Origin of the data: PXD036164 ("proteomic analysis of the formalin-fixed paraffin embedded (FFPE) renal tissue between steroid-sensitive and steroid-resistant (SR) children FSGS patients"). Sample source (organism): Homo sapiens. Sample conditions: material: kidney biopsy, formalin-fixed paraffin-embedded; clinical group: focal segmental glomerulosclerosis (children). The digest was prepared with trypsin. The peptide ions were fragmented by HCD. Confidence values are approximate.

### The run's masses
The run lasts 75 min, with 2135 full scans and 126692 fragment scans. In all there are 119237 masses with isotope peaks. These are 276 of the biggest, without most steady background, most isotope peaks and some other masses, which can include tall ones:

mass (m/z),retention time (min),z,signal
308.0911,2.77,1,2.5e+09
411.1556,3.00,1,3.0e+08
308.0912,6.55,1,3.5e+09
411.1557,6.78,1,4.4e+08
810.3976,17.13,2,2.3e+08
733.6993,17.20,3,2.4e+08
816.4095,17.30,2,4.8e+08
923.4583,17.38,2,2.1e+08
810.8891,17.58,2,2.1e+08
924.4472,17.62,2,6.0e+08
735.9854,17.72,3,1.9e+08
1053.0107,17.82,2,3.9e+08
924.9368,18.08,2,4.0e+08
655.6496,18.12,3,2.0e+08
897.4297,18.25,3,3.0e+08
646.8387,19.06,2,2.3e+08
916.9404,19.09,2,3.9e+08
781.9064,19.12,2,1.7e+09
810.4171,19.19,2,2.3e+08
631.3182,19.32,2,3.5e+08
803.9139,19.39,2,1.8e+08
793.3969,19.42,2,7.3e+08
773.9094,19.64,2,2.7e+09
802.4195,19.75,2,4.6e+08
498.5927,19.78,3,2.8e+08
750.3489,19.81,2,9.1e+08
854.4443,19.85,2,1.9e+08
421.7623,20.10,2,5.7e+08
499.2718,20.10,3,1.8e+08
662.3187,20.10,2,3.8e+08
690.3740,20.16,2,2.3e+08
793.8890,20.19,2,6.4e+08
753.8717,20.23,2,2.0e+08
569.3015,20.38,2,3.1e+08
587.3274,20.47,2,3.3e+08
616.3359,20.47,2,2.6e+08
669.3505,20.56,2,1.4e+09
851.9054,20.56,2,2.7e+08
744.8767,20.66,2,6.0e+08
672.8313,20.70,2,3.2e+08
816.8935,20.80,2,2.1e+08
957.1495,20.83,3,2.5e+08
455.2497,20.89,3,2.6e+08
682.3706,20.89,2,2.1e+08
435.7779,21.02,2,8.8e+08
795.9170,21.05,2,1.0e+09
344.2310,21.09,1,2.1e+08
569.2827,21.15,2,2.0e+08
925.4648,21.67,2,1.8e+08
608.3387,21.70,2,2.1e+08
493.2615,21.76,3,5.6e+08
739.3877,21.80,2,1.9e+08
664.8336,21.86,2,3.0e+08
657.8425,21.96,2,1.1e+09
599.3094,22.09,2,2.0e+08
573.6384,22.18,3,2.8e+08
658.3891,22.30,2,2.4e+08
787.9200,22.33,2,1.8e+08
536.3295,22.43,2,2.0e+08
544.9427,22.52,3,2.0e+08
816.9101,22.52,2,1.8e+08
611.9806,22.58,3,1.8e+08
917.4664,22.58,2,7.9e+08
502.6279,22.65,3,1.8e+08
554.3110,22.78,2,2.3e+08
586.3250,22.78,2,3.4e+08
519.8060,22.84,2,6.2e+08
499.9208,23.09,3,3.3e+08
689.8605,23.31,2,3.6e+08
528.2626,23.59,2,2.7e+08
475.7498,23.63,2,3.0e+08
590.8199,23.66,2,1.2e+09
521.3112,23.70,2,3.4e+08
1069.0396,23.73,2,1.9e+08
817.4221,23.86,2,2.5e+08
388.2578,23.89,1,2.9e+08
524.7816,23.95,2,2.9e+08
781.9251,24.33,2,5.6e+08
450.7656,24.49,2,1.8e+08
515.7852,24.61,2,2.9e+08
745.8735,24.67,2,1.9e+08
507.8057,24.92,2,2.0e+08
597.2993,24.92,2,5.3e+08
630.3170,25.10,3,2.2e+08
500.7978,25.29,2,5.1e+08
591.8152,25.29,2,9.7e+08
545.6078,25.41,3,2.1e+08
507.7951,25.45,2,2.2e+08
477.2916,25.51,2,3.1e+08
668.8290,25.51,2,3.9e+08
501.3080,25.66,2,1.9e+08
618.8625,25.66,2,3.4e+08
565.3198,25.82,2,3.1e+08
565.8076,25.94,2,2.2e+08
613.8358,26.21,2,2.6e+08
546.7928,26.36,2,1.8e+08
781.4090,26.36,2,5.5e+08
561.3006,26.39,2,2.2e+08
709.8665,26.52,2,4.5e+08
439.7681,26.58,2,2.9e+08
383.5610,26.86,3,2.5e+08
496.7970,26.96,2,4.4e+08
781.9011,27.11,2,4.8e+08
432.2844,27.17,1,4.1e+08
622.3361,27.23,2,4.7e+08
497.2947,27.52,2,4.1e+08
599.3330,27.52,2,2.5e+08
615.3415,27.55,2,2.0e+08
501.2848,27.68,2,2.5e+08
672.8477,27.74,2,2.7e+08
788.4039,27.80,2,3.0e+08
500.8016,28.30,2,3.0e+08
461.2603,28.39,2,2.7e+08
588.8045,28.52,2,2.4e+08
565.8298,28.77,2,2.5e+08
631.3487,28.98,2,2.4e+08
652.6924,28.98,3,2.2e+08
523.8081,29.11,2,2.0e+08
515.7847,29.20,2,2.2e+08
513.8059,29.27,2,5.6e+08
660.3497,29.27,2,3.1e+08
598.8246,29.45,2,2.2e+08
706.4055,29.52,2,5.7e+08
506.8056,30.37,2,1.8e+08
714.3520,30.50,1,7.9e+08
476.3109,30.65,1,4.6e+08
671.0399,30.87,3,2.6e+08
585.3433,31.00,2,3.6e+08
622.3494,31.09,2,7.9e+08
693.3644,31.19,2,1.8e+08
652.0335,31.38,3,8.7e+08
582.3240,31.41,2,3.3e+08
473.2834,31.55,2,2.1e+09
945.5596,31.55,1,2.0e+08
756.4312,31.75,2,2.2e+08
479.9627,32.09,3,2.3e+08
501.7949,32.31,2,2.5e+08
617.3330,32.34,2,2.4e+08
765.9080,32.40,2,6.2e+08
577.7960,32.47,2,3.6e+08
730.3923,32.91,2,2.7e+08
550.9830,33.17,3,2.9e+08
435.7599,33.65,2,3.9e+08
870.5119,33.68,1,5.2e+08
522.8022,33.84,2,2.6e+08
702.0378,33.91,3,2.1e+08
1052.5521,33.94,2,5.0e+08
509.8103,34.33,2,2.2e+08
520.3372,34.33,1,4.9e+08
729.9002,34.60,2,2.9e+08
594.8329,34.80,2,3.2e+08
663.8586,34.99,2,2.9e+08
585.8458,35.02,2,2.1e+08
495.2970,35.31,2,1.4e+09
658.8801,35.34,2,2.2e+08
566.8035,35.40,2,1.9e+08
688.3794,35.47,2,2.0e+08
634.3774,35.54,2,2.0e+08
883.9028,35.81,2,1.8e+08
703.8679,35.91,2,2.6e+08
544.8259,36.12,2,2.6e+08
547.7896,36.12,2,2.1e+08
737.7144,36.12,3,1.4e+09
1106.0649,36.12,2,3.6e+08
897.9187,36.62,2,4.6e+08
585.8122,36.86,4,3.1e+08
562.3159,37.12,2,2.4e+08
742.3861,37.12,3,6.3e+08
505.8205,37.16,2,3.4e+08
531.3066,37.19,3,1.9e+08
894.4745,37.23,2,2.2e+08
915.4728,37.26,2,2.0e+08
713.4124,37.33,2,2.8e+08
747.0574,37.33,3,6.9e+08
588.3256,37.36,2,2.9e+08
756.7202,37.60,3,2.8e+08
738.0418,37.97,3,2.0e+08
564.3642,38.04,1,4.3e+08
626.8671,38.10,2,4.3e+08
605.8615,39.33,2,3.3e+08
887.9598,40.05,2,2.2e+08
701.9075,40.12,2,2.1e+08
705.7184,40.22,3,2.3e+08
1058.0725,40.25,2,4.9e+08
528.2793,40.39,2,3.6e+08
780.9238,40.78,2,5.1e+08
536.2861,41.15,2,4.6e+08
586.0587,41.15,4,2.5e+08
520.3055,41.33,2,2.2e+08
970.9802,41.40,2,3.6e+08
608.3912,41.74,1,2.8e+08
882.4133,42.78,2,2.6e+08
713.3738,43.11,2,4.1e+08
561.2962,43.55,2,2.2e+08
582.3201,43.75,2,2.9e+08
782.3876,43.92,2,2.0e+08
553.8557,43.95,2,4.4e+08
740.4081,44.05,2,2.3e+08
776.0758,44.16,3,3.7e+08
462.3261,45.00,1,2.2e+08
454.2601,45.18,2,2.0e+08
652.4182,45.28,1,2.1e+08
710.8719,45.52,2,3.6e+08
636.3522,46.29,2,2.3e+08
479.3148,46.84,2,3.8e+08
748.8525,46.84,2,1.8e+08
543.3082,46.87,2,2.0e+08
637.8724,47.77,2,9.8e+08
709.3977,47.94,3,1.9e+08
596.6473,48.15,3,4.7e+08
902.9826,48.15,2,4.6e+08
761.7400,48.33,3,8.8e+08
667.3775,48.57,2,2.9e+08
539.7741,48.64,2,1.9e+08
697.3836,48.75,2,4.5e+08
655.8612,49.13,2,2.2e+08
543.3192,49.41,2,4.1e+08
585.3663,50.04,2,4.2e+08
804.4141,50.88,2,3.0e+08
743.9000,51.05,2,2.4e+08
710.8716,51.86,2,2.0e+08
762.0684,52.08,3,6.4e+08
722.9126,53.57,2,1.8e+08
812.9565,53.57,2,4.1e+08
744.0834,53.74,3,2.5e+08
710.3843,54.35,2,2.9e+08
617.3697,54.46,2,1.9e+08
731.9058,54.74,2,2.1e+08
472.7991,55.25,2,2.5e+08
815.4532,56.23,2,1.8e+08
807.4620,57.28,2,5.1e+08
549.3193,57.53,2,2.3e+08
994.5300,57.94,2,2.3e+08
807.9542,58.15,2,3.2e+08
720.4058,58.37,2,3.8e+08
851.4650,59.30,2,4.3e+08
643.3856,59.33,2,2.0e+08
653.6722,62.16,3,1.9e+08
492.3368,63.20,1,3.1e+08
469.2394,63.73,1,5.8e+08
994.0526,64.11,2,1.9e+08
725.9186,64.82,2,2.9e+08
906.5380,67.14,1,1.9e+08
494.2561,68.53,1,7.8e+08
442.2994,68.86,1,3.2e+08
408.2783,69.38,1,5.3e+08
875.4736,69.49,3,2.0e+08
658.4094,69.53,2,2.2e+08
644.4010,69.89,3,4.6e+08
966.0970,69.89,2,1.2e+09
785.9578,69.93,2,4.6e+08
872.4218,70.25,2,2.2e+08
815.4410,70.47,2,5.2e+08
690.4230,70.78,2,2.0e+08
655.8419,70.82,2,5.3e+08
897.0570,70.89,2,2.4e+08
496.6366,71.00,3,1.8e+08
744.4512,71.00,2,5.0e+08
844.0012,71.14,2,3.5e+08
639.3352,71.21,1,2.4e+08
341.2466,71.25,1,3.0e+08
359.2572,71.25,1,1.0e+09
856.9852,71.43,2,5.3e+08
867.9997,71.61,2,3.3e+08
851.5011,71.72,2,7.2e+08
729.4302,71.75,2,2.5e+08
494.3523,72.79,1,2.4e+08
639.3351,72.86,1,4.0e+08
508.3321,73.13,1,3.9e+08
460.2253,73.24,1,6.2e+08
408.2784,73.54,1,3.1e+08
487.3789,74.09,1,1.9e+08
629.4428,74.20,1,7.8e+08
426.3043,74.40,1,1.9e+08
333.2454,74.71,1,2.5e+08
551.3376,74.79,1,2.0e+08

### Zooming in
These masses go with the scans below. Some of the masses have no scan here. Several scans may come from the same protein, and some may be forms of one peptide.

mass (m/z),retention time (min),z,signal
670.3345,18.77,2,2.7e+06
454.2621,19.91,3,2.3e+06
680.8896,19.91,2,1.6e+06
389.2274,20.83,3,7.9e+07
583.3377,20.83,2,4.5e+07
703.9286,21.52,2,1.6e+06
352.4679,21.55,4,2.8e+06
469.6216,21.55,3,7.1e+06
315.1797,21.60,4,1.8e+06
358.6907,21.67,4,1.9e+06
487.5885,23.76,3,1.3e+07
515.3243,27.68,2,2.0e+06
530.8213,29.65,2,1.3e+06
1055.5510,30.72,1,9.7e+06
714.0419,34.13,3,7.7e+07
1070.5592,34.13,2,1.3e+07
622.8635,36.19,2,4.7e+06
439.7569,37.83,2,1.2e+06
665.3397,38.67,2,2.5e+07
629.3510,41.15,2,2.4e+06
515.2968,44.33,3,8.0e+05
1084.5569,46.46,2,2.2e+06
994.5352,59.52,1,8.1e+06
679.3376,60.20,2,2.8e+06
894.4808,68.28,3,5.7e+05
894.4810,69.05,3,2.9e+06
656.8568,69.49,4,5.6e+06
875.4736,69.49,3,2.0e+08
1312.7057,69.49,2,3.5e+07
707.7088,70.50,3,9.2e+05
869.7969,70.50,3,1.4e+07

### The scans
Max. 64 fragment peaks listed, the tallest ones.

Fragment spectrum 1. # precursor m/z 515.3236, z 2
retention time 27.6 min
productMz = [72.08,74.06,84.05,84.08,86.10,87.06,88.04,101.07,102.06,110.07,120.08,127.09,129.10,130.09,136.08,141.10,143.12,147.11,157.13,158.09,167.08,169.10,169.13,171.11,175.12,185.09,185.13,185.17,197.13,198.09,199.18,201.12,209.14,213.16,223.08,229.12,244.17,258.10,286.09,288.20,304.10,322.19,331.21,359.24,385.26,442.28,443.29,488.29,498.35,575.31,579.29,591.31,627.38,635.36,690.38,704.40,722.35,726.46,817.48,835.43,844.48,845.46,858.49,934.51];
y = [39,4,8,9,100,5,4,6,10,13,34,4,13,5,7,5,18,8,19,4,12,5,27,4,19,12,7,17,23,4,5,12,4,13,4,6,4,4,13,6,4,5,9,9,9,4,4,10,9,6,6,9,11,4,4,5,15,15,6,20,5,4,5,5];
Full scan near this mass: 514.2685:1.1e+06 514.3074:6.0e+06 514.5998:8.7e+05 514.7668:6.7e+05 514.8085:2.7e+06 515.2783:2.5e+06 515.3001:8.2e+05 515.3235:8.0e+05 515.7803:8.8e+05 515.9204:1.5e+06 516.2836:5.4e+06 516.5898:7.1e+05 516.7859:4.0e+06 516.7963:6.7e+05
Assigned peaks: {"147.11": "y1 +K", "591.31": "y7", "704.40": "y8 +L", "817.48": "y9 +L", "213.16": "b2 +LV", "129.10": "y1-H2O", "130.09": "y1-NH3", "185.17": "a2", "72.08": "immonium V", "84.08": "immonium K-NH3", "86.10": "immonium L/I"}
Possible identities:
- LVLLGSGSVGK: 0.90

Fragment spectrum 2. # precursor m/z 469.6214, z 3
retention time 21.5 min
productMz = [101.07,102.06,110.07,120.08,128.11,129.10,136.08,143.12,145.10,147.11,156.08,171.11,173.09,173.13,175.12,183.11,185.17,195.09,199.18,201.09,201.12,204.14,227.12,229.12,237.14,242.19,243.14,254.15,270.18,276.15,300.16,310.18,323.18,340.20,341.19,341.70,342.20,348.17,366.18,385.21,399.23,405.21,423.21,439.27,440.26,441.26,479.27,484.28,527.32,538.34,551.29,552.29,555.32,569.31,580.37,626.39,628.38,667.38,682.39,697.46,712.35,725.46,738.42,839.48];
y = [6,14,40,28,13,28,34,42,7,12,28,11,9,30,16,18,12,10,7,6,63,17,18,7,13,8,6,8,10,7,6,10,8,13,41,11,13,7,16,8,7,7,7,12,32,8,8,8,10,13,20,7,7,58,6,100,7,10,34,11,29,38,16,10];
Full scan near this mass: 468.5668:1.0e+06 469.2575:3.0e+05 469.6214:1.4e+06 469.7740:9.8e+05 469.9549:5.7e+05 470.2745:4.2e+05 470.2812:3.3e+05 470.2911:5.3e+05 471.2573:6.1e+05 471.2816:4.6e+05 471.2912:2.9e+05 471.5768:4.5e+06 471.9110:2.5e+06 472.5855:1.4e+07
Assigned peaks: {"147.11": "y1 +K", "204.14": "y2 +G", "440.26": "y4 +VH", "569.31": "y5 +E", "682.39": "y6 +I", "341.70": "y6++", "242.19": "b2 +VK(+14.02)", "626.39": "b6", "725.46": "b7 +V", "129.10": "y1-H2O", "323.18": "y3-H2O", "551.29": "y5-H2O", "276.15": "y5-H2O++", "697.46": "a7", "270.18": "internal-VLG", "348.17": "internal-EVH-H2O", "366.18": "internal-EVH", "102.06": "immonium E", "110.07": "immonium H"}
Possible identities:
- VK(+14.02)VLGDVIEVHGK: 0.85

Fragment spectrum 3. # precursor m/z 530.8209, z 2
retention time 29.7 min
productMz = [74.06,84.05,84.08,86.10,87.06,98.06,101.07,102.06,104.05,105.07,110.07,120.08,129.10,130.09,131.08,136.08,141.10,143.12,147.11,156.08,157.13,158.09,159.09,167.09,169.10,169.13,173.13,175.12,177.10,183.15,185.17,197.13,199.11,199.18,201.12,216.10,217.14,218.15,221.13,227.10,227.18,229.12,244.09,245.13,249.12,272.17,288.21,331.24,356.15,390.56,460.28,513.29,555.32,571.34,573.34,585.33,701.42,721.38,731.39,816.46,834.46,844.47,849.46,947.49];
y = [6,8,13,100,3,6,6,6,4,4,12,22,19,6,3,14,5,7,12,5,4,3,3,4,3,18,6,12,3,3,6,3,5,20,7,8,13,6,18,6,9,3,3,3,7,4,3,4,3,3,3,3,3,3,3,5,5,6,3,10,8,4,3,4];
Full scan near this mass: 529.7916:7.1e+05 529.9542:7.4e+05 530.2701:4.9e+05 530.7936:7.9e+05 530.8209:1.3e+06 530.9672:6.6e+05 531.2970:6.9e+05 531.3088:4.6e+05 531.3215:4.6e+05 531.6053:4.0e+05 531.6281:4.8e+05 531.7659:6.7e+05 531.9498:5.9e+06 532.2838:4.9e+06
Assigned peaks: {"147.11": "y1 +K", "218.15": "y2 +A", "721.38": "y7", "834.46": "y8 +L", "227.18": "b2 +LL", "129.10": "y1-H2O", "130.09": "y1-NH3", "201.12": "y2-NH3", "816.46": "y8-H2O", "199.18": "a2", "74.06": "immonium T", "84.08": "immonium K-NH3", "86.10": "immonium L/I"}
Possible identities:
- LLLSTSLDAK: 0.90

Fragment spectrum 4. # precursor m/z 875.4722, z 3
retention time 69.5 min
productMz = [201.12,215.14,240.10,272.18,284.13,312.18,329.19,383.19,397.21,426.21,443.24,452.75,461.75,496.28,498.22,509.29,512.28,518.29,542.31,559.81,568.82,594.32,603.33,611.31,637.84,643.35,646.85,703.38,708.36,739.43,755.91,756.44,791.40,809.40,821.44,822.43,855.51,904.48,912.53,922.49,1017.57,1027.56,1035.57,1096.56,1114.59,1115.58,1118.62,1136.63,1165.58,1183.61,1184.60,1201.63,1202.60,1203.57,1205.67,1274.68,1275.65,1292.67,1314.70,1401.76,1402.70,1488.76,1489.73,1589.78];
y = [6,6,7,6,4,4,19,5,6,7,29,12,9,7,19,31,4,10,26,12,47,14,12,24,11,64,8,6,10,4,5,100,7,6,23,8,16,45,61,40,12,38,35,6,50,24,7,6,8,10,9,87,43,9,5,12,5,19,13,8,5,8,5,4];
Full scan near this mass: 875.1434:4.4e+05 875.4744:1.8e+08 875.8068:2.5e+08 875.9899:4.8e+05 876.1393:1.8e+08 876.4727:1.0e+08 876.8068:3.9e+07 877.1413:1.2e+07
Assigned peaks: {"329.19": "y3 +GPR", "443.24": "y4 +N", "542.31": "y5 +V", "643.35": "y6 +T", "756.44": "y7 +L", "855.51": "y8 +V", "912.53": "y9 +G", "1027.56": "y10 +D", "1114.59": "y11 +S", "1201.63": "y12 +S", "1314.70": "y13 +L", "1488.76": "y15 +SS", "397.21": "b4", "496.28": "b5 +V", "611.31": "b6 +D", "708.36": "b7 +P", "821.44": "b8 +L", "922.49": "b9 +T", "1035.57": "b10 +I", "1136.63": "b11 +T", "426.21": "y4-NH3", "1183.61": "y12-H2O", "1184.60": "y12-NH3", "904.48": "b9-H2O", "1017.57": "b10-H2O", "1118.62": "b11-H2O", "1292.67": "b13-H2O", "201.12": "internal-SL", "215.14": "internal-LT", "284.13": "internal-PAD", "383.19": "internal-PADV", "498.22": "internal-PADVD"}
Possible identities:
- IPADVDPLTITSSLSSDGVLTVNGPR: 0.95

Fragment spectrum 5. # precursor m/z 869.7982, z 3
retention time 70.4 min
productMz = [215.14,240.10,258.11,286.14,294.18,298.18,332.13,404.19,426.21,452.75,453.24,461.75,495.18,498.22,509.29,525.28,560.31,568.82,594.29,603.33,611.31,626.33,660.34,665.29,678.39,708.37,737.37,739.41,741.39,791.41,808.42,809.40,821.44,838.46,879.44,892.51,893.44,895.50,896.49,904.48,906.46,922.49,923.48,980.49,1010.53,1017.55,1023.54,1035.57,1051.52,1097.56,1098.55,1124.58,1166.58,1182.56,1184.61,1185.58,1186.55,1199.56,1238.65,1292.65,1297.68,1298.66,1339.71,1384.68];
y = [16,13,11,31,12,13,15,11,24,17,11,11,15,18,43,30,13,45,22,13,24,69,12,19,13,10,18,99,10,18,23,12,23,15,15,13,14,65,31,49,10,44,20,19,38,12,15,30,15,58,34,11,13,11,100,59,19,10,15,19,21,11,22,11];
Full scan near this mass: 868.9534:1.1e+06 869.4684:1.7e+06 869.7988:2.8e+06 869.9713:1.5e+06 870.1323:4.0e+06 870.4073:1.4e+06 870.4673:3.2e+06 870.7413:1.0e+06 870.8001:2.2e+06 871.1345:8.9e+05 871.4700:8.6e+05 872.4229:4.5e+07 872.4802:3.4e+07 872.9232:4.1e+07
Compared with scan 4, the neutral mass is about 17.02 Da lighter. Recurring here: scan 4's b6, b7, b8, b9 and b10. Moved by the same mass: that scan's y4 to 426.21, y5 to 525.28, y6 to 626.33, y7 to 739.41, y9 to 895.50.
Assigned peaks: {"426.21": "y4", "525.28": "y5 +V", "626.33": "y6 +T", "739.41": "y7 +L", "895.50": "y9 +GV", "1010.53": "y10 +D", "1097.56": "y11 +S", "1184.61": "y12 +S", "1297.68": "y13 +L", "611.31": "b6", "708.37": "b7 +P", "821.44": "b8 +L", "922.49": "b9 +T", "1035.57": "b10 +I", "1166.58": "y12-H2O", "1238.65": "y25-H2O++", "904.48": "b9-H2O", "1017.55": "b10-H2O", "1292.65": "b13-H2O", "215.14": "internal-LT", "286.14": "internal-ADV", "498.22": "internal-PADVD"}
Possible identities:
- IPADVDPLTITSSLSSDGVLTVN(-17.03)GPR: 0.70

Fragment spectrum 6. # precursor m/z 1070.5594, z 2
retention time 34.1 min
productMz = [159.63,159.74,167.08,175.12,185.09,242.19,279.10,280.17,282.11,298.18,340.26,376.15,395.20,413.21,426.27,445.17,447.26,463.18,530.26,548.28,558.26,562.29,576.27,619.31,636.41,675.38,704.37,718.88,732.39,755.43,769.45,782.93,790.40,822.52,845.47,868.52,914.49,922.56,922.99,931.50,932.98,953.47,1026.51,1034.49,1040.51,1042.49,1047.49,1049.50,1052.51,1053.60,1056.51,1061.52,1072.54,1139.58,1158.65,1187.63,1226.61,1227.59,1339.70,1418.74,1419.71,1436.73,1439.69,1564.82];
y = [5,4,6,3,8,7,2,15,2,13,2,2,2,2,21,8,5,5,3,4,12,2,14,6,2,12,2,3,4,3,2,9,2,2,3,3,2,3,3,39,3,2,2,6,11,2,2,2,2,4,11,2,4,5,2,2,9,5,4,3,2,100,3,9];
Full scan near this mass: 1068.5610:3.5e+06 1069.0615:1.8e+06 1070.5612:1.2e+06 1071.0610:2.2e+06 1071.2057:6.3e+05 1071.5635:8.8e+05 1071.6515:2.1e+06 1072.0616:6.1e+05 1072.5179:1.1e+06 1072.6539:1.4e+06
Assigned peaks: {"175.12": "y1 +R", "675.38": "y6", "790.40": "y7 +D", "953.47": "y8 +Y", "1040.51": "y9 +S", "1139.58": "y10 +V", "1226.61": "y11 +S", "1339.70": "y12 +L", "1436.73": "y13 +P", "718.88": "y13++", "1564.82": "y14 +K", "782.93": "y14++", "931.50": "y17++ +PSL", "279.10": "b2 +YD", "376.15": "b3 +P", "463.18": "b4 +S", "576.27": "b5 +L", "704.37": "b6 +K", "914.49": "b8 +PL", "1187.63": "b11 +SVS", "1418.74": "y13-H2O", "1419.71": "y13-NH3", "922.99": "y17-NH3++", "445.17": "b4-H2O", "558.26": "b5-H2O", "548.28": "a5", "167.08": "internal-PS-H2O", "185.09": "internal-PS", "242.19": "internal-LK", "280.17": "internal-PSL-H2O", "298.18": "internal-PSL", "413.21": "internal-DPSL", "426.27": "internal-PSLK", "636.41": "internal-PSLKPL"}
Possible identities:
- YDPSLKPLSVSYDQATSLR: 0.99

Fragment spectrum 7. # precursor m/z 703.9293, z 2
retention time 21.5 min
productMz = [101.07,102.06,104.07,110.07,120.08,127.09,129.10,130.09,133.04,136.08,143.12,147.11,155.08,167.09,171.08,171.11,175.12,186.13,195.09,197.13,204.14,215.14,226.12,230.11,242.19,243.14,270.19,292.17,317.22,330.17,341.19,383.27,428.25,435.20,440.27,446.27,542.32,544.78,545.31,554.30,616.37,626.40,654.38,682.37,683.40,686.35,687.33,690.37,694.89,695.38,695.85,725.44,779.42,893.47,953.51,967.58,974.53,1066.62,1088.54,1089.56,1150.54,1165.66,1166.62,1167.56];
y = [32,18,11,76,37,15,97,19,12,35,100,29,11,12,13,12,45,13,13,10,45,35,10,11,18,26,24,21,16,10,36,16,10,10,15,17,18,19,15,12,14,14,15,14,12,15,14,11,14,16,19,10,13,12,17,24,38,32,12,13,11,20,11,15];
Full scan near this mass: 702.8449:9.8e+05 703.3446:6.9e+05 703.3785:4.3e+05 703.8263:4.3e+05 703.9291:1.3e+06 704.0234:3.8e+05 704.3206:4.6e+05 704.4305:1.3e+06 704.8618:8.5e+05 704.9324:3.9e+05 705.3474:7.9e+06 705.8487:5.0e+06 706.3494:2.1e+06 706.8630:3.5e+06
Same neutral mass as scan 2, at another charge and at about the same time. Recurring here: that scan's b6, b7, y1, y2 and y4.
Assigned peaks: {"147.11": "y1 +K", "204.14": "y2 +G", "341.19": "y3 +H", "440.27": "y4 +V", "953.51": "y9", "1165.66": "y11 +VL", "654.38": "y12++ +K(+14.02)", "626.40": "b6", "725.44": "b7 +V", "967.58": "b9 +IE", "129.10": "y1-H2O", "130.09": "y1-NH3", "186.13": "y2-H2O", "102.06": "immonium E", "110.07": "immonium H"}
Possible identities:
- VK(+14.02)VLGDVIEVHGK: 0.90

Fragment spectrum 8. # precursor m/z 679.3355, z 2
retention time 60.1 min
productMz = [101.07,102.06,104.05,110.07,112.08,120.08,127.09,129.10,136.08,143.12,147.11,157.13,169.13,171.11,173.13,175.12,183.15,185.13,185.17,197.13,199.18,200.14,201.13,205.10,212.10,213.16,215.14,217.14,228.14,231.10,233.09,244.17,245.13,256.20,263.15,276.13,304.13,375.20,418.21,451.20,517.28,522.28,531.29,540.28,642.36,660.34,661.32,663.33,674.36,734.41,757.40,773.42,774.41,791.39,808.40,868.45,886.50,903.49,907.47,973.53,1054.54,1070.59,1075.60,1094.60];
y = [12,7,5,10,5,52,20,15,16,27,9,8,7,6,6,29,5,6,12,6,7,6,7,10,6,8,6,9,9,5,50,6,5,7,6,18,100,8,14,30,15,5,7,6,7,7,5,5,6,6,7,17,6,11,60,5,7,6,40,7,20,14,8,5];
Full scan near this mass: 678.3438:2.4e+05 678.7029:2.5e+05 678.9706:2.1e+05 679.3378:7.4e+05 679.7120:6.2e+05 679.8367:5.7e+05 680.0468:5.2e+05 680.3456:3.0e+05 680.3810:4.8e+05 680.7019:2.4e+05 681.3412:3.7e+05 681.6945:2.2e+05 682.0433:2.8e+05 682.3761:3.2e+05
Assigned peaks: {"175.12": "y1 +R", "418.21": "y3 +NE", "517.28": "y4 +V", "808.40": "y6 +QY", "907.47": "y7 +V", "1054.54": "y8 +F", "233.09": "b2 +(+27.99)-GF", "304.13": "b3 +A", "451.20": "b4 +F", "205.10": "a2", "276.13": "a3", "200.14": "internal-VQ-CO", "228.14": "internal-VQ", "375.20": "internal-FVQ", "101.07": "immonium Q", "102.06": "immonium E", "120.08": "immonium F", "136.08": "immonium Y"}
Possible identities:
- (+27.99)-GFAFVQYVNER: 0.85

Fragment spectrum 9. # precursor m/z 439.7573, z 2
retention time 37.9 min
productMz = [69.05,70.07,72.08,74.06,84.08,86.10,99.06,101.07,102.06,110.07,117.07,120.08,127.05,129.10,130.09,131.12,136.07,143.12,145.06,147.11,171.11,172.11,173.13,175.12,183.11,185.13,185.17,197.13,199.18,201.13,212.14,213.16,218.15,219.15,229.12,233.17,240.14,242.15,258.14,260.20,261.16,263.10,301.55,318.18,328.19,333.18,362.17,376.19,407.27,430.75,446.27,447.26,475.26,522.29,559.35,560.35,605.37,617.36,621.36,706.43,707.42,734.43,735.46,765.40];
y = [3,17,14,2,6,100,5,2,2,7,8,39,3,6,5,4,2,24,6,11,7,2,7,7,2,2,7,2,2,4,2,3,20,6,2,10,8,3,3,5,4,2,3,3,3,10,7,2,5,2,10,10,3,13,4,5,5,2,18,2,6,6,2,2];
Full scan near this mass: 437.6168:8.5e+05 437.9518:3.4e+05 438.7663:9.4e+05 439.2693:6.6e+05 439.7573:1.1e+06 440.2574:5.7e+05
Assigned peaks: {"147.11": "y1 +K", "260.20": "y2 +I", "407.27": "y3 +F", "522.29": "y4 +D", "621.36": "y5 +V", "145.06": "b2 +GS", "258.14": "b3 +L", "129.10": "y1-H2O", "130.09": "y1-NH3", "127.05": "b2-H2O", "240.14": "b3-H2O", "117.07": "a2", "430.75": "precursor-H2O++", "173.13": "internal-SL-CO", "183.11": "internal-SL-H2O", "185.17": "internal-LV-CO", "201.13": "internal-SL", "213.16": "internal-LV", "233.17": "internal-FI-CO", "261.16": "internal-FI", "263.10": "internal-DF", "328.19": "internal-LVD", "362.17": "internal-VDF", "475.26": "internal-LVDF", "72.08": "immonium V", "84.08": "immonium K-NH3", "86.10": "immonium L/I", "120.08": "immonium F"}
Possible identities:
- GSLVDFIK: 0.50
- GSLVDFLK: 0.50
Leucine and isoleucine cannot be told apart here.

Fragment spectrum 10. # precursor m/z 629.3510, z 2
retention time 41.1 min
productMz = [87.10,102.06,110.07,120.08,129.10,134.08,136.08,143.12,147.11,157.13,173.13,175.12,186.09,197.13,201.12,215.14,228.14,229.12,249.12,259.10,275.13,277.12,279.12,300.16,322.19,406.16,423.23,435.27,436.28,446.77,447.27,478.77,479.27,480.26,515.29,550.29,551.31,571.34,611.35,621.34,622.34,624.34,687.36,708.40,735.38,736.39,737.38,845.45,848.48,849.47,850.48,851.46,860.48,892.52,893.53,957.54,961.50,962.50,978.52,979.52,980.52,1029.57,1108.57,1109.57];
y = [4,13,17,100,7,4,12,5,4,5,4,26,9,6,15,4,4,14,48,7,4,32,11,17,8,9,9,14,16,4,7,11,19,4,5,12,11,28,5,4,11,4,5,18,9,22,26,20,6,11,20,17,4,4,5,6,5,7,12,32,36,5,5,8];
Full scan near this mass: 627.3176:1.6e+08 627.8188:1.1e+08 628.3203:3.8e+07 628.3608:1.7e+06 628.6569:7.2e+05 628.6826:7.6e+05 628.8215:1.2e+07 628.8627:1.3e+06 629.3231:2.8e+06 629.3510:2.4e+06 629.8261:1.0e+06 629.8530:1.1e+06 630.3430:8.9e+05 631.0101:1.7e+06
Assigned peaks: {"175.12": "y1 +R", "571.34": "y4 +PWI", "708.40": "y5 +H", "845.45": "y6 +H", "423.23": "y6++", "1029.57": "y8 +AI", "515.29": "y8++", "229.12": "b2 +DI", "300.16": "b3 +A", "550.29": "b5 +IH", "687.36": "b6 +H", "201.12": "a2", "322.19": "internal-AIH", "435.27": "internal-IAIH", "110.07": "immonium H"}
Possible identities:
- DIAIHHPWIR: 0.99

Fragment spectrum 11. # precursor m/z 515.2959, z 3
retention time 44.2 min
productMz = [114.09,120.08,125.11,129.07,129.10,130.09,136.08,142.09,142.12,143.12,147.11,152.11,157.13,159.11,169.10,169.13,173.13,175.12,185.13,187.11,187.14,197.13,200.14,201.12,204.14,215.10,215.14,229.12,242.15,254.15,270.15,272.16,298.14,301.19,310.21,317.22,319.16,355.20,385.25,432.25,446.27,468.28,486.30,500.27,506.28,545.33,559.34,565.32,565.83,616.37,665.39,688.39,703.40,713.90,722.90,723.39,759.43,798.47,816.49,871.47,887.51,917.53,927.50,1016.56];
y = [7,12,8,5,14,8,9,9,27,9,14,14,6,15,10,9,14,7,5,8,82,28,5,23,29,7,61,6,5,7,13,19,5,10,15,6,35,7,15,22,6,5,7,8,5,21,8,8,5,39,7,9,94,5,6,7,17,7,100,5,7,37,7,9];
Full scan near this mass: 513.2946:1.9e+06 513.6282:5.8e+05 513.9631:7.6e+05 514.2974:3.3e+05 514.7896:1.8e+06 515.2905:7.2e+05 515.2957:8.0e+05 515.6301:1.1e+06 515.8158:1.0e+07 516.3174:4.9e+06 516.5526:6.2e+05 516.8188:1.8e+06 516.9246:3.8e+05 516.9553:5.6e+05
Assigned peaks: {"147.11": "y1 +K", "887.51": "y7", "1016.56": "y8 +E", "565.32": "y9++ +L", "665.39": "y11++ +SL", "722.90": "y12++ +D", "215.10": "b2 +VD", "129.10": "y1-H2O", "130.09": "y1-NH3", "272.16": "y2-H2O", "385.25": "y3-H2O", "500.27": "y8-NH3++", "713.90": "y12-H2O++", "187.11": "a2"}
Possible identities:
- VDSLLENLEKIE(+14.02)K: 0.30
- VDSLLENLEK(+14.02)IEK: 0.05
Localization is not certain.

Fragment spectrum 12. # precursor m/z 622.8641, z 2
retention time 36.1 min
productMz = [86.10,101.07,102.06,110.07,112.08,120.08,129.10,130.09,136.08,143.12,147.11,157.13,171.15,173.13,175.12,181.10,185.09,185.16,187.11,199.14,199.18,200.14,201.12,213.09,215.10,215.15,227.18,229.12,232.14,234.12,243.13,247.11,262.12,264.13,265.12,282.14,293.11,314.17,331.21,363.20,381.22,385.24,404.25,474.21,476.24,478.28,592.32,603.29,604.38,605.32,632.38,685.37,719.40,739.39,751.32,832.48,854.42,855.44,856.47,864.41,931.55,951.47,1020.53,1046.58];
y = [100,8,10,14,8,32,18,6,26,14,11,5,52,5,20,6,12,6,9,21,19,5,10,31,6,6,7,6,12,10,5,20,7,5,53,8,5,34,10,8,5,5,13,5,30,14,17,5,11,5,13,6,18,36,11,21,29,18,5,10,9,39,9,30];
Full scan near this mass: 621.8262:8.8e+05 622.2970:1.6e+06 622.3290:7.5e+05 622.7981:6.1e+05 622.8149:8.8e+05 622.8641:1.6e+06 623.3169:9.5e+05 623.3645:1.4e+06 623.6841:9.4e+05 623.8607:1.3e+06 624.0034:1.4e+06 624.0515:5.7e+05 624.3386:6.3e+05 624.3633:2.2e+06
Assigned peaks: {"147.11": "y1 +K", "404.25": "y3 +K(+27.99)T", "719.40": "y6 +DSI", "832.48": "y7 +L", "931.55": "y8 +V", "1046.58": "y9 +D", "199.14": "b2 +VV", "314.17": "b3 +D", "129.10": "y1-H2O", "130.09": "y1-NH3", "171.15": "a2", "86.10": "immonium L/I"}
Possible identities:
- VVDVLDSIK(+27.99)TK: 0.90

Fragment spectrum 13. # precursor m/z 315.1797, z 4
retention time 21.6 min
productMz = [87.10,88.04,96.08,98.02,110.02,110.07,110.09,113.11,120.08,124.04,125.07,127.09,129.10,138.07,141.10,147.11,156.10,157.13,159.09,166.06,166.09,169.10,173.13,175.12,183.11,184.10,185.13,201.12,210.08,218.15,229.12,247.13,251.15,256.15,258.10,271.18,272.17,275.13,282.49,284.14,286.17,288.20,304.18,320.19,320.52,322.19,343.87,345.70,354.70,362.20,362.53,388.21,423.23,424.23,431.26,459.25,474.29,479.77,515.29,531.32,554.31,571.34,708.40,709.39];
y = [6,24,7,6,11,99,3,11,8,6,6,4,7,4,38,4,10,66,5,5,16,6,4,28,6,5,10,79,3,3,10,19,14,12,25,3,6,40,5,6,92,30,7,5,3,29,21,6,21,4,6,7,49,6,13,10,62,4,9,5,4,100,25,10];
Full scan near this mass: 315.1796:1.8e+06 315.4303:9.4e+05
The same neutral mass as scan 10, at another charge, but 20 min earlier. Recurring here: that scan's b2, y1, y4, y5, y6++ and y8++.
Assigned peaks: {"175.12": "y1 +R", "288.20": "y2 +I", "474.29": "y3 +W", "571.34": "y4 +P", "286.17": "y4++", "708.40": "y5 +H", "354.70": "y5++", "423.23": "y6++ +H", "282.49": "y6+++", "479.77": "y7++ +I", "320.19": "y7+++", "515.29": "y8++ +A", "343.87": "y8+++", "229.12": "b2 +DI", "271.18": "y2-NH3", "554.31": "y4-NH3", "88.04": "a1", "201.12": "a2", "157.13": "internal-IA-CO", "185.13": "internal-IA", "247.13": "internal-HH-CO", "251.15": "internal-IH", "275.13": "internal-HH", "322.19": "internal-AIH", "388.21": "internal-IHH", "459.25": "internal-AIHH", "110.07": "immonium H", "159.09": "immonium W"}
Possible identities:
- DIAIHHPWIR: 0.99

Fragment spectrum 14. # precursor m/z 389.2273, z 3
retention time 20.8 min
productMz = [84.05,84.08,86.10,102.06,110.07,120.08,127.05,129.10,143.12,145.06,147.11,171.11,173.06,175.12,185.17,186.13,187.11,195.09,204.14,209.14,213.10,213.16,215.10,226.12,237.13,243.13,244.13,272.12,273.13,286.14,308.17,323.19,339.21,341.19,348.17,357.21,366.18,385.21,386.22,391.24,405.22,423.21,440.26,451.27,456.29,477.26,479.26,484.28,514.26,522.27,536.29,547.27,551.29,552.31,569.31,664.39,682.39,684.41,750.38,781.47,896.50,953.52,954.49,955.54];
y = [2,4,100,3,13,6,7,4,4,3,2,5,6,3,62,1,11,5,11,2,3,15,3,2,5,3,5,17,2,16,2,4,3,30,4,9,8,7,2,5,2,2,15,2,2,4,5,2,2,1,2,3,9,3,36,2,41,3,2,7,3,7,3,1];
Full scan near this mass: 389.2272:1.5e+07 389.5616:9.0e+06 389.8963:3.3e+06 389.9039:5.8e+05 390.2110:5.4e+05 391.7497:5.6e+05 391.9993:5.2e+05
Compared with scan 2, the neutral mass is about 241.18 Da lighter. Shared peaks include scan 2's y1, y2, y4, y5 and y6. Moved by the same mass: scan 2's b6 to 385.21 (b4 here), b7 to 484.28 (b5 here).
Assigned peaks: {"147.11": "y1 +K", "204.14": "y2 +G", "341.19": "y3 +H", "440.26": "y4 +V", "569.31": "y5 +E", "682.39": "y6 +I", "781.47": "y7 +V", "391.24": "y7++", "896.50": "y8 +D", "953.52": "y9 +G", "477.26": "y9++", "213.16": "b2 +VL", "385.21": "b4 +GD", "484.28": "b5 +V", "129.10": "y1-H2O", "187.11": "y2-NH3", "323.19": "y3-H2O", "551.29": "y5-H2O", "664.39": "y6-H2O", "185.17": "a2", "357.21": "a4", "143.12": "internal-LG-CO", "145.06": "internal-GD-CO", "171.11": "internal-LG", "173.06": "internal-GD", "195.09": "internal-HG", "215.10": "internal-DV", "237.13": "internal-VH", "243.13": "internal-IE", "272.12": "internal-GDV", "286.14": "internal-LGD", "366.18": "internal-EVH", "479.26": "internal-IEVH", "84.05": "immonium E-H2O", "84.08": "immonium K-NH3", "86.10": "immonium L/I", "102.06": "immonium E", "110.07": "immonium H"}
Possible identities:
- VLGDVIEVHGK: 0.99

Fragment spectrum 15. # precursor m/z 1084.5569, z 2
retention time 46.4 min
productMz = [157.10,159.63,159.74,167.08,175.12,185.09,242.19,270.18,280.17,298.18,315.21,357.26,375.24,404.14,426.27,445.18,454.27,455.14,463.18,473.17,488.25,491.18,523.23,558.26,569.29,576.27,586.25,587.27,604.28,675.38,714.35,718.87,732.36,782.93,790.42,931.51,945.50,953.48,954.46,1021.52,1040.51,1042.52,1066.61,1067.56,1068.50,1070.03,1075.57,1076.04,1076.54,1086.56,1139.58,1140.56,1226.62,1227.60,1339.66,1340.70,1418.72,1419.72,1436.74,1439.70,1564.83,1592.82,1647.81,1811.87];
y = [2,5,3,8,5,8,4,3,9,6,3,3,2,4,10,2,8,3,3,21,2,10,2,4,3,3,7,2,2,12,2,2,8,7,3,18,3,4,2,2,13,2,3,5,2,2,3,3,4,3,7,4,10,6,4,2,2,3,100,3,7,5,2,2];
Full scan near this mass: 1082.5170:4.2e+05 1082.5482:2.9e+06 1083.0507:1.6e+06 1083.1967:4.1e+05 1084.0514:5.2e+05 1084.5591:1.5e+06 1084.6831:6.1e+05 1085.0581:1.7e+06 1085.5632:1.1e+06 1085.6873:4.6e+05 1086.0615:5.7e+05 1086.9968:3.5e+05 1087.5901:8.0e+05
Compared with scan 6, the neutral mass is about 27.99 Da heavier. Shared peaks include that scan's y9, y10, y11, y13, y13++, y14, y14++ and y17++. Moved by the same mass: scan 6's b3 to 404.14, b4 to 491.18, b6 to 732.36.
Assigned peaks: {"175.12": "y1 +R", "375.24": "y3 +SL", "675.38": "y6 +QAT", "790.42": "y7 +D", "953.48": "y8 +Y", "1040.51": "y9 +S", "1139.58": "y10 +V", "1226.62": "y11 +S", "1436.74": "y13 +PL", "718.87": "y13++", "1564.83": "y14 +K", "782.93": "y14++", "931.51": "y17++ +PSL", "404.14": "b3 +(+27.99)-YDP", "491.18": "b4 +S", "732.36": "b6 +LK", "1418.72": "y13-H2O", "1419.72": "y13-NH3", "473.17": "b4-H2O", "586.25": "b5-H2O", "714.35": "b6-H2O", "1075.57": "precursor-H2O++", "1076.04": "precursor-NH3++", "157.10": "internal-PS-CO", "167.08": "internal-PS-H2O", "185.09": "internal-PS", "242.19": "internal-LK", "280.17": "internal-PSL-H2O", "298.18": "internal-PSL", "426.27": "internal-PSLK", "1076.54": "precursor-NH3++ iso1"}
Possible identities:
- (+27.99)-YDPSLKPLSVSYDQATSLR: 0.90

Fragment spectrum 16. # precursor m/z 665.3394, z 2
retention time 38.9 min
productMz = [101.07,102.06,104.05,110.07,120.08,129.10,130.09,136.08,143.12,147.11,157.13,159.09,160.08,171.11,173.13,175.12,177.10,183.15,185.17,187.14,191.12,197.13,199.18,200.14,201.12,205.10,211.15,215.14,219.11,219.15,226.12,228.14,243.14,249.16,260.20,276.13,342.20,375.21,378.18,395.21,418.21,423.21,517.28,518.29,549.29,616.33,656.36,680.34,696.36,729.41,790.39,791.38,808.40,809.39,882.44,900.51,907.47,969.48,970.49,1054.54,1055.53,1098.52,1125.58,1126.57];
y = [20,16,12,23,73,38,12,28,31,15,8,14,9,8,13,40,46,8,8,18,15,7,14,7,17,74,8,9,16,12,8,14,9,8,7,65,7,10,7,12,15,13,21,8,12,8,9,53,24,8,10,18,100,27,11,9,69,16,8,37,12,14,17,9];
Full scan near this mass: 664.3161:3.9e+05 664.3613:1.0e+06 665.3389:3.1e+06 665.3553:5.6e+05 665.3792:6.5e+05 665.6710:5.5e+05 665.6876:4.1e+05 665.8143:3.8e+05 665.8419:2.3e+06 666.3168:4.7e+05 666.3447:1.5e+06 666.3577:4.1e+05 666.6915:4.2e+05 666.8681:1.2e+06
Compared with scan 8, this peptide measures about 27.99 Da lighter. Recurring here: that scan's y1, y3, y4, y6, y7 and y8. Shifted by that mass: that scan's b2 to 205.10, b3 to 276.13, b4 to 423.21.
Assigned peaks: {"175.12": "y1 +R", "418.21": "y3 +NE", "517.28": "y4 +V", "680.34": "y5 +Y", "808.40": "y6 +Q", "907.47": "y7 +V", "1054.54": "y8 +F", "1125.58": "y9 +A", "205.10": "b2 +GF", "276.13": "b3 +A", "423.21": "b4 +F", "790.39": "y6-H2O", "791.38": "y6-NH3", "177.10": "a2", "395.21": "a4", "200.14": "internal-VQ-CO", "228.14": "internal-VQ", "375.21": "internal-FVQ", "101.07": "immonium Q", "102.06": "immonium E", "120.08": "immonium F", "136.08": "immonium Y"}
Possible identities:
- GFAFVQYVNER: 0.99

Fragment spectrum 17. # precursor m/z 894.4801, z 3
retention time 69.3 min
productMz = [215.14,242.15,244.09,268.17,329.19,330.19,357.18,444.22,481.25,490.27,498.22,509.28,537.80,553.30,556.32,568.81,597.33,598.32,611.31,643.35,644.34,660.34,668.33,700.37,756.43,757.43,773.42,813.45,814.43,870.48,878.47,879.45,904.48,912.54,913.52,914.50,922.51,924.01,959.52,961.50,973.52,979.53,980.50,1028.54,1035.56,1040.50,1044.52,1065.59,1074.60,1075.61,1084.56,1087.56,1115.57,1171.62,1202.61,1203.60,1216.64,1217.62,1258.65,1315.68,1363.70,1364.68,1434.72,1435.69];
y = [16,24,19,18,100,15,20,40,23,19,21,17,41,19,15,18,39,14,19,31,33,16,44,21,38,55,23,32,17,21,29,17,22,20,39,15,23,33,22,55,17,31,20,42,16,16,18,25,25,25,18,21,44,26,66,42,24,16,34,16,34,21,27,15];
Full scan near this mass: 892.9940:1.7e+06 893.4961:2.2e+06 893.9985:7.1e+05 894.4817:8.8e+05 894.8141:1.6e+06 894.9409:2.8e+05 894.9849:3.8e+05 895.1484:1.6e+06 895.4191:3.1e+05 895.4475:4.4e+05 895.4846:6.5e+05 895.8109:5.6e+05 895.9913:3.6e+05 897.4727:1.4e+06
Assigned peaks: {"329.19": "y3 +GPR", "643.35": "y6 +TVN", "756.43": "y7 +L", "268.17": "b2 +(+57.02)-IP", "553.30": "b5 +ADV", "668.33": "b6 +D", "878.47": "b8 +PL", "961.50": "b9-H2O", "498.22": "internal-PADVD"}
Possible identities:
- (+57.02)-IPADVDPLTITSSLSSDGVLTVNGPR: 0.40

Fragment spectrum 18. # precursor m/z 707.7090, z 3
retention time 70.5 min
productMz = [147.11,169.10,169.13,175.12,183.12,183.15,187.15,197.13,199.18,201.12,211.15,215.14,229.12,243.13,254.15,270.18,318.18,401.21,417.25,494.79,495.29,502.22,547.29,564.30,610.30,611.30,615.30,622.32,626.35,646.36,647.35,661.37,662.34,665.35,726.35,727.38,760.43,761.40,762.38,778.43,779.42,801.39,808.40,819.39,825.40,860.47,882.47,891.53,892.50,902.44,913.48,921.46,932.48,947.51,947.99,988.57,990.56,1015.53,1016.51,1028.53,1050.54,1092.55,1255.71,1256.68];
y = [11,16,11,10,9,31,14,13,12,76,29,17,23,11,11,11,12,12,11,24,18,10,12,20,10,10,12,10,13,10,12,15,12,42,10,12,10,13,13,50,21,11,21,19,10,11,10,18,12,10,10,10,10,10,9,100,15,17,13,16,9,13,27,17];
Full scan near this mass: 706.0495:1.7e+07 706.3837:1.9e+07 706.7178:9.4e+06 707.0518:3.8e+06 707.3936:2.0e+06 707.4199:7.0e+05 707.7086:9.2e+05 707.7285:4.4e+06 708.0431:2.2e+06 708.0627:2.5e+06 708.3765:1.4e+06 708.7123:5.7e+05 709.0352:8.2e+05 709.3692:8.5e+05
Assigned peaks: {"147.11": "y1 +K", "318.18": "y3 +GN", "417.25": "y4 +V", "661.37": "y6 +ML", "760.43": "y7 +V", "1255.71": "y12", "882.47": "y16++", "229.12": "b2 +DL", "201.12": "a2"}
Possible identities:
- DLEEELHPGEVLVMLVGNK: 0.90

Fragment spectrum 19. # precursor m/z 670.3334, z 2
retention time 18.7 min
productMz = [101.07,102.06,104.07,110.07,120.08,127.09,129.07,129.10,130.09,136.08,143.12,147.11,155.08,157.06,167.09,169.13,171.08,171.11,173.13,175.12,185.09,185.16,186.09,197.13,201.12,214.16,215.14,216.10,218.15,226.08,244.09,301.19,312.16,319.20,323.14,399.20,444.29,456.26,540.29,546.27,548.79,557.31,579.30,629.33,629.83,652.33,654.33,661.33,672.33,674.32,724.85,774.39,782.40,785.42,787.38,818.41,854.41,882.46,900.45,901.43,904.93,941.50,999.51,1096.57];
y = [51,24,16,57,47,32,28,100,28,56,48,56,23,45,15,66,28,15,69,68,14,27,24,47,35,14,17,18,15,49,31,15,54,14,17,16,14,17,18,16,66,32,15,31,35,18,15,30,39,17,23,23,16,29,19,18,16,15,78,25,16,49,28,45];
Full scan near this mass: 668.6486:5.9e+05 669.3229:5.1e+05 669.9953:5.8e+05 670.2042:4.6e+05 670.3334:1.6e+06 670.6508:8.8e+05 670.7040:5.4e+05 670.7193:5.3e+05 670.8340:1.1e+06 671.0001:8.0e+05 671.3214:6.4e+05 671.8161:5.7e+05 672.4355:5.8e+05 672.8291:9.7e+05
Assigned peaks: {"147.11": "y1 +K", "218.15": "y2 +A", "319.20": "y3 +T", "456.26": "y4 +H", "557.31": "y5 +T", "672.33": "y6 +D", "785.42": "y7 +I", "900.45": "y8 +D", "999.51": "y9 +V", "1096.57": "y10 +P", "548.79": "y10++", "157.06": "b1 +(+27.99)-Q", "244.09": "b2 +S", "129.10": "y1-H2O", "130.09": "y1-NH3", "201.12": "y2-NH3", "301.19": "y3-H2O", "654.33": "y6-H2O", "226.08": "b2-H2O", "323.14": "b3-H2O", "129.07": "a1", "216.10": "a2", "661.33": "precursor-H2O++", "312.16": "internal-PVD", "101.07": "immonium Q", "110.07": "immonium H"}
Possible identities:
- (+27.99)-QSPVDIDTHTAK: 0.90

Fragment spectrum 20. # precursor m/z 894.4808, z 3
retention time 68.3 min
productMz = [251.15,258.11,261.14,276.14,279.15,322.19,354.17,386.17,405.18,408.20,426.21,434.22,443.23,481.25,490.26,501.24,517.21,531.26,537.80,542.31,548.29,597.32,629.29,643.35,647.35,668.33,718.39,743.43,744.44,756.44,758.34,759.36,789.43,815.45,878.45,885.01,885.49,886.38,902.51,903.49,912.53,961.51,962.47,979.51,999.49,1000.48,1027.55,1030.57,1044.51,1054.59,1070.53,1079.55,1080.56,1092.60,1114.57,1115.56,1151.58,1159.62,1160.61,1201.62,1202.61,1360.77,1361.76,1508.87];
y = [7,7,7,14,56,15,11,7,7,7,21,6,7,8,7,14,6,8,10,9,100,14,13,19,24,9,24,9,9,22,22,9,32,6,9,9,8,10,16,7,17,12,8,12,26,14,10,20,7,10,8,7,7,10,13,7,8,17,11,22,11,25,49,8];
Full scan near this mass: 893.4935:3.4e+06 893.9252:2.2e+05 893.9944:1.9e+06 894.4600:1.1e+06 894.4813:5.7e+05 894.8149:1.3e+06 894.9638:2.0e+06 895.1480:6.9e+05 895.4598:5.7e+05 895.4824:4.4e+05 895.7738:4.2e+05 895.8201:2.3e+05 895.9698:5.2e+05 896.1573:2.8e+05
Assigned peaks: {"443.23": "y4", "542.31": "y5 +V", "643.35": "y6 +T", "756.44": "y7 +L", "912.53": "y9 +GV", "1027.55": "y10 +D", "1114.57": "y11 +S", "1201.62": "y12 +S", "668.33": "b6", "878.45": "b8 +PL", "979.51": "b9 +T", "1092.60": "b10 +I", "426.21": "y4-NH3", "961.51": "b9-H2O"}
Possible identities:
- (+57.02)-IPADVDPLTITSSLSSDGVLTVNGPR: 0.30
- IPADVD(+57.02)PLTITSSLSSDGVLTVNGPR: 0.05
Localization is not certain.

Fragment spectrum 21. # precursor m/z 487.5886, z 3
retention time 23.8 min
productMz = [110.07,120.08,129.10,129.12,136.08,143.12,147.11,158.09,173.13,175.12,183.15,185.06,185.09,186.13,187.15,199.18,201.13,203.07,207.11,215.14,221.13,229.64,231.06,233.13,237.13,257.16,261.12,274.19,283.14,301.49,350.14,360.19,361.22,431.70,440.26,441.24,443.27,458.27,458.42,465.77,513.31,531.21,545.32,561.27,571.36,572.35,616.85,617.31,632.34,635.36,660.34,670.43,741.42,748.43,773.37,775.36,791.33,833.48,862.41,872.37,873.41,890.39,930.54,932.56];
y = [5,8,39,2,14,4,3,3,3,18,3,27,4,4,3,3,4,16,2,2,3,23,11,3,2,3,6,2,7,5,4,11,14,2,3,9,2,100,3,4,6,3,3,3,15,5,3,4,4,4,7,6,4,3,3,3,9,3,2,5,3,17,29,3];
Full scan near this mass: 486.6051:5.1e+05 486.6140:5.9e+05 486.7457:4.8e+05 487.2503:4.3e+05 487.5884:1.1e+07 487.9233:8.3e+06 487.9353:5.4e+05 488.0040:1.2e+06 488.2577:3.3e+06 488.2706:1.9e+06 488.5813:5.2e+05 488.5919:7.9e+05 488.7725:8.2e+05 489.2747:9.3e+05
Assigned peaks: no ion series assigned
Possible identities: unknown

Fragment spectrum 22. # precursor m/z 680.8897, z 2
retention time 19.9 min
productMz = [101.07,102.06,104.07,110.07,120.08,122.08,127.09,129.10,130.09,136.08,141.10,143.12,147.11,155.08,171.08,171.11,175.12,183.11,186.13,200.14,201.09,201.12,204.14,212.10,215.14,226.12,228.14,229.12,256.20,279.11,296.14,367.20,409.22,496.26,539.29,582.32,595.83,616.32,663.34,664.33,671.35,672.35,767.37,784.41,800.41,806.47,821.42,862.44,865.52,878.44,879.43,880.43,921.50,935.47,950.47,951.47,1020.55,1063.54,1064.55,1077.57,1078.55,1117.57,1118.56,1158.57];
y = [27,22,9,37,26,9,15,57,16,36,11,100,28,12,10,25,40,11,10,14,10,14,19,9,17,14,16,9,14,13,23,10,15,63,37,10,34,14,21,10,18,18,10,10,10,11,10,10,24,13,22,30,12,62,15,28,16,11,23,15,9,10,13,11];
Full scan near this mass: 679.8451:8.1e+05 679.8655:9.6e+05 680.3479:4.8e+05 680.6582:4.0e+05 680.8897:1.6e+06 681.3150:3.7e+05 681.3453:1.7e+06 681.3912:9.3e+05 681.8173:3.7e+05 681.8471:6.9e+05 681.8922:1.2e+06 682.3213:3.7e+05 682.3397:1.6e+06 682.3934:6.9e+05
Assigned peaks: {"175.12": "y1 +R", "496.26": "y4 +GTY", "821.42": "y7 +PLD", "878.44": "y8 +G", "935.47": "y9 +G", "1077.57": "y10 +K(+14.02)", "539.29": "y10++", "595.83": "y11++ +L", "171.11": "b2 +AV", "865.52": "b9", "143.12": "a2", "256.20": "a3", "212.10": "internal-GGP", "136.08": "immonium Y"}
Possible identities:
- AVLK(+14.02)GGPLDGTYR: 0.90

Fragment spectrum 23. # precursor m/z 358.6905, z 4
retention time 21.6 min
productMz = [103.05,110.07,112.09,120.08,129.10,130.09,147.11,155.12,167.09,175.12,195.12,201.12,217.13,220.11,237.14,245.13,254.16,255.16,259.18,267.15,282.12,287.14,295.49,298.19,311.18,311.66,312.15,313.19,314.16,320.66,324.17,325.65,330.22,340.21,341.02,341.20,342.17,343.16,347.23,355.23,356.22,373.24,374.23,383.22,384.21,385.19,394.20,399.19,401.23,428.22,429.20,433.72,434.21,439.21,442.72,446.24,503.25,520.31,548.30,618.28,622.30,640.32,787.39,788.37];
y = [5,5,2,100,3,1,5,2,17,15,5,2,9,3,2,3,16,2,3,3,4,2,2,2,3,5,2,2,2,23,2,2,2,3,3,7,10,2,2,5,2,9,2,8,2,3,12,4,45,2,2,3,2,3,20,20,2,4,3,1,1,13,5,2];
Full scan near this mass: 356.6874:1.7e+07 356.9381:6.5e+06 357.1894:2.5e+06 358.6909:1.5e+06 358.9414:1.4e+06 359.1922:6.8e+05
Assigned peaks: {"175.12": "y1 +R", "446.24": "y4 +SPS", "640.32": "y5 +H(+57.02)", "320.66": "y5++", "787.39": "y6 +F", "394.20": "y6++", "442.72": "y7++ +P", "295.49": "y7+++", "254.16": "b2 +RP", "401.23": "b3 +F", "548.30": "b4 +F", "341.20": "y3-H2O", "311.66": "y5-H2O++", "312.15": "y5-NH3++", "385.19": "y6-H2O++", "433.72": "y7-H2O++", "434.21": "y7-NH3++", "237.14": "b2-NH3", "383.22": "b3-H2O", "373.24": "a3", "520.31": "a4", "217.13": "internal-PF-CO", "245.13": "internal-PF", "282.12": "internal-H(+57.02)S", "439.21": "internal-PFH(+57.02)", "110.07": "immonium H", "112.09": "immonium R-NH3", "120.08": "immonium F"}
Possible identities:
- RPFFPFH(+57.02)SPSR: 0.75

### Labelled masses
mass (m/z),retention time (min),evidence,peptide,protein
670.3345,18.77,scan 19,(+27.99)-QSPVDIDTHTAK,CA2
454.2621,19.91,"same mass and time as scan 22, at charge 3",AVLK(+14.02)GGPLDGTYR,CA2
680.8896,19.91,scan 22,AVLK(+14.02)GGPLDGTYR,CA2
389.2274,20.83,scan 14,VLGDVIEVHGK,CRYAB
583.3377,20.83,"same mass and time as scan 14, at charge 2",VLGDVIEVHGK,CRYAB
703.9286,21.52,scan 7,VK(+14.02)VLGDVIEVHGK,CRYAB
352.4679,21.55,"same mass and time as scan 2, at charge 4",VK(+14.02)VLGDVIEVHGK,CRYAB
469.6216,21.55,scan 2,VK(+14.02)VLGDVIEVHGK,CRYAB
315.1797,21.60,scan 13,DIAIHHPWIR,CRYAB
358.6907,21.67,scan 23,RPFFPFH(+57.02)SPSR (uncertain),"CRYAB, if the peptide is right"
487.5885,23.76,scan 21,unknown,-
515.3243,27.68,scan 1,LVLLGSGSVGK,RAB17
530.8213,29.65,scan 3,LLLSTSLDAK,INTS3
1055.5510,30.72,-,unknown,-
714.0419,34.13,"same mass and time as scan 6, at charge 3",YDPSLKPLSVSYDQATSLR,CA2
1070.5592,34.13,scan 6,YDPSLKPLSVSYDQATSLR,CA2
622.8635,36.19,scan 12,VVDVLDSIK(+27.99)TK,CA2
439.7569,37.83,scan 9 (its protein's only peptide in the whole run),GSLVDFIK (I or L uncertain),LCK (or a close relative) (rests on one peptide)
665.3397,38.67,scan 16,GFAFVQYVNER,HNRNPC
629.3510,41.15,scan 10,DIAIHHPWIR,CRYAB
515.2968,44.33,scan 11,VDSLLENLEKIE(+14.02)K (only a guess),"HNRNPC (or a close relative), if the peptide is right"
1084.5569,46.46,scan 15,(+27.99)-YDPSLKPLSVSYDQATSLR,CA2
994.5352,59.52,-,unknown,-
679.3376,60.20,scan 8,(+27.99)-GFAFVQYVNER,HNRNPC
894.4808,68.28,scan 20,(+57.02)-IPADVDPLTITSSLSSDGVLTVNGPR (only a guess),"CRYAB, if the peptide is right"
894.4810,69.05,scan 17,(+57.02)-IPADVDPLTITSSLSSDGVLTVNGPR (only a guess),"CRYAB, if the peptide is right"
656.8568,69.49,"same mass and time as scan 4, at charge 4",IPADVDPLTITSSLSSDGVLTVNGPR,CRYAB
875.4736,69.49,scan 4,IPADVDPLTITSSLSSDGVLTVNGPR,CRYAB
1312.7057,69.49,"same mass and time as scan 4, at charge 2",IPADVDPLTITSSLSSDGVLTVNGPR,CRYAB
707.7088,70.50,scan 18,DLEEELHPGEVLVMLVGNK,RAB17
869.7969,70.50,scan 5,IPADVDPLTITSSLSSDGVLTVN(-17.03)GPR (uncertain),"CRYAB, if the peptide is right"

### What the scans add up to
- Scans 1 and 18: 2 peptides of Ras-related protein Rab-17 (RAB17, Q9H0T7). These scans cover residues 22-32 and 115-133 of its 212 residues.
- Scans 2, 4, 7, 10, 13 and 14: 4 peptides of Alpha-crystallin B chain (CRYAB, P02511). These scans cover residues 2-11, 91-103 and 124-149 of its 175 residues. Scans 5, 17, 20 and 23 may belong here too.
- Scans 6, 12, 15, 19 and 22: 4 peptides of Carbonic anhydrase 2 (CA2, P00918). These scans cover residues 28-58, 77-89 and 159-169 of its 260 residues.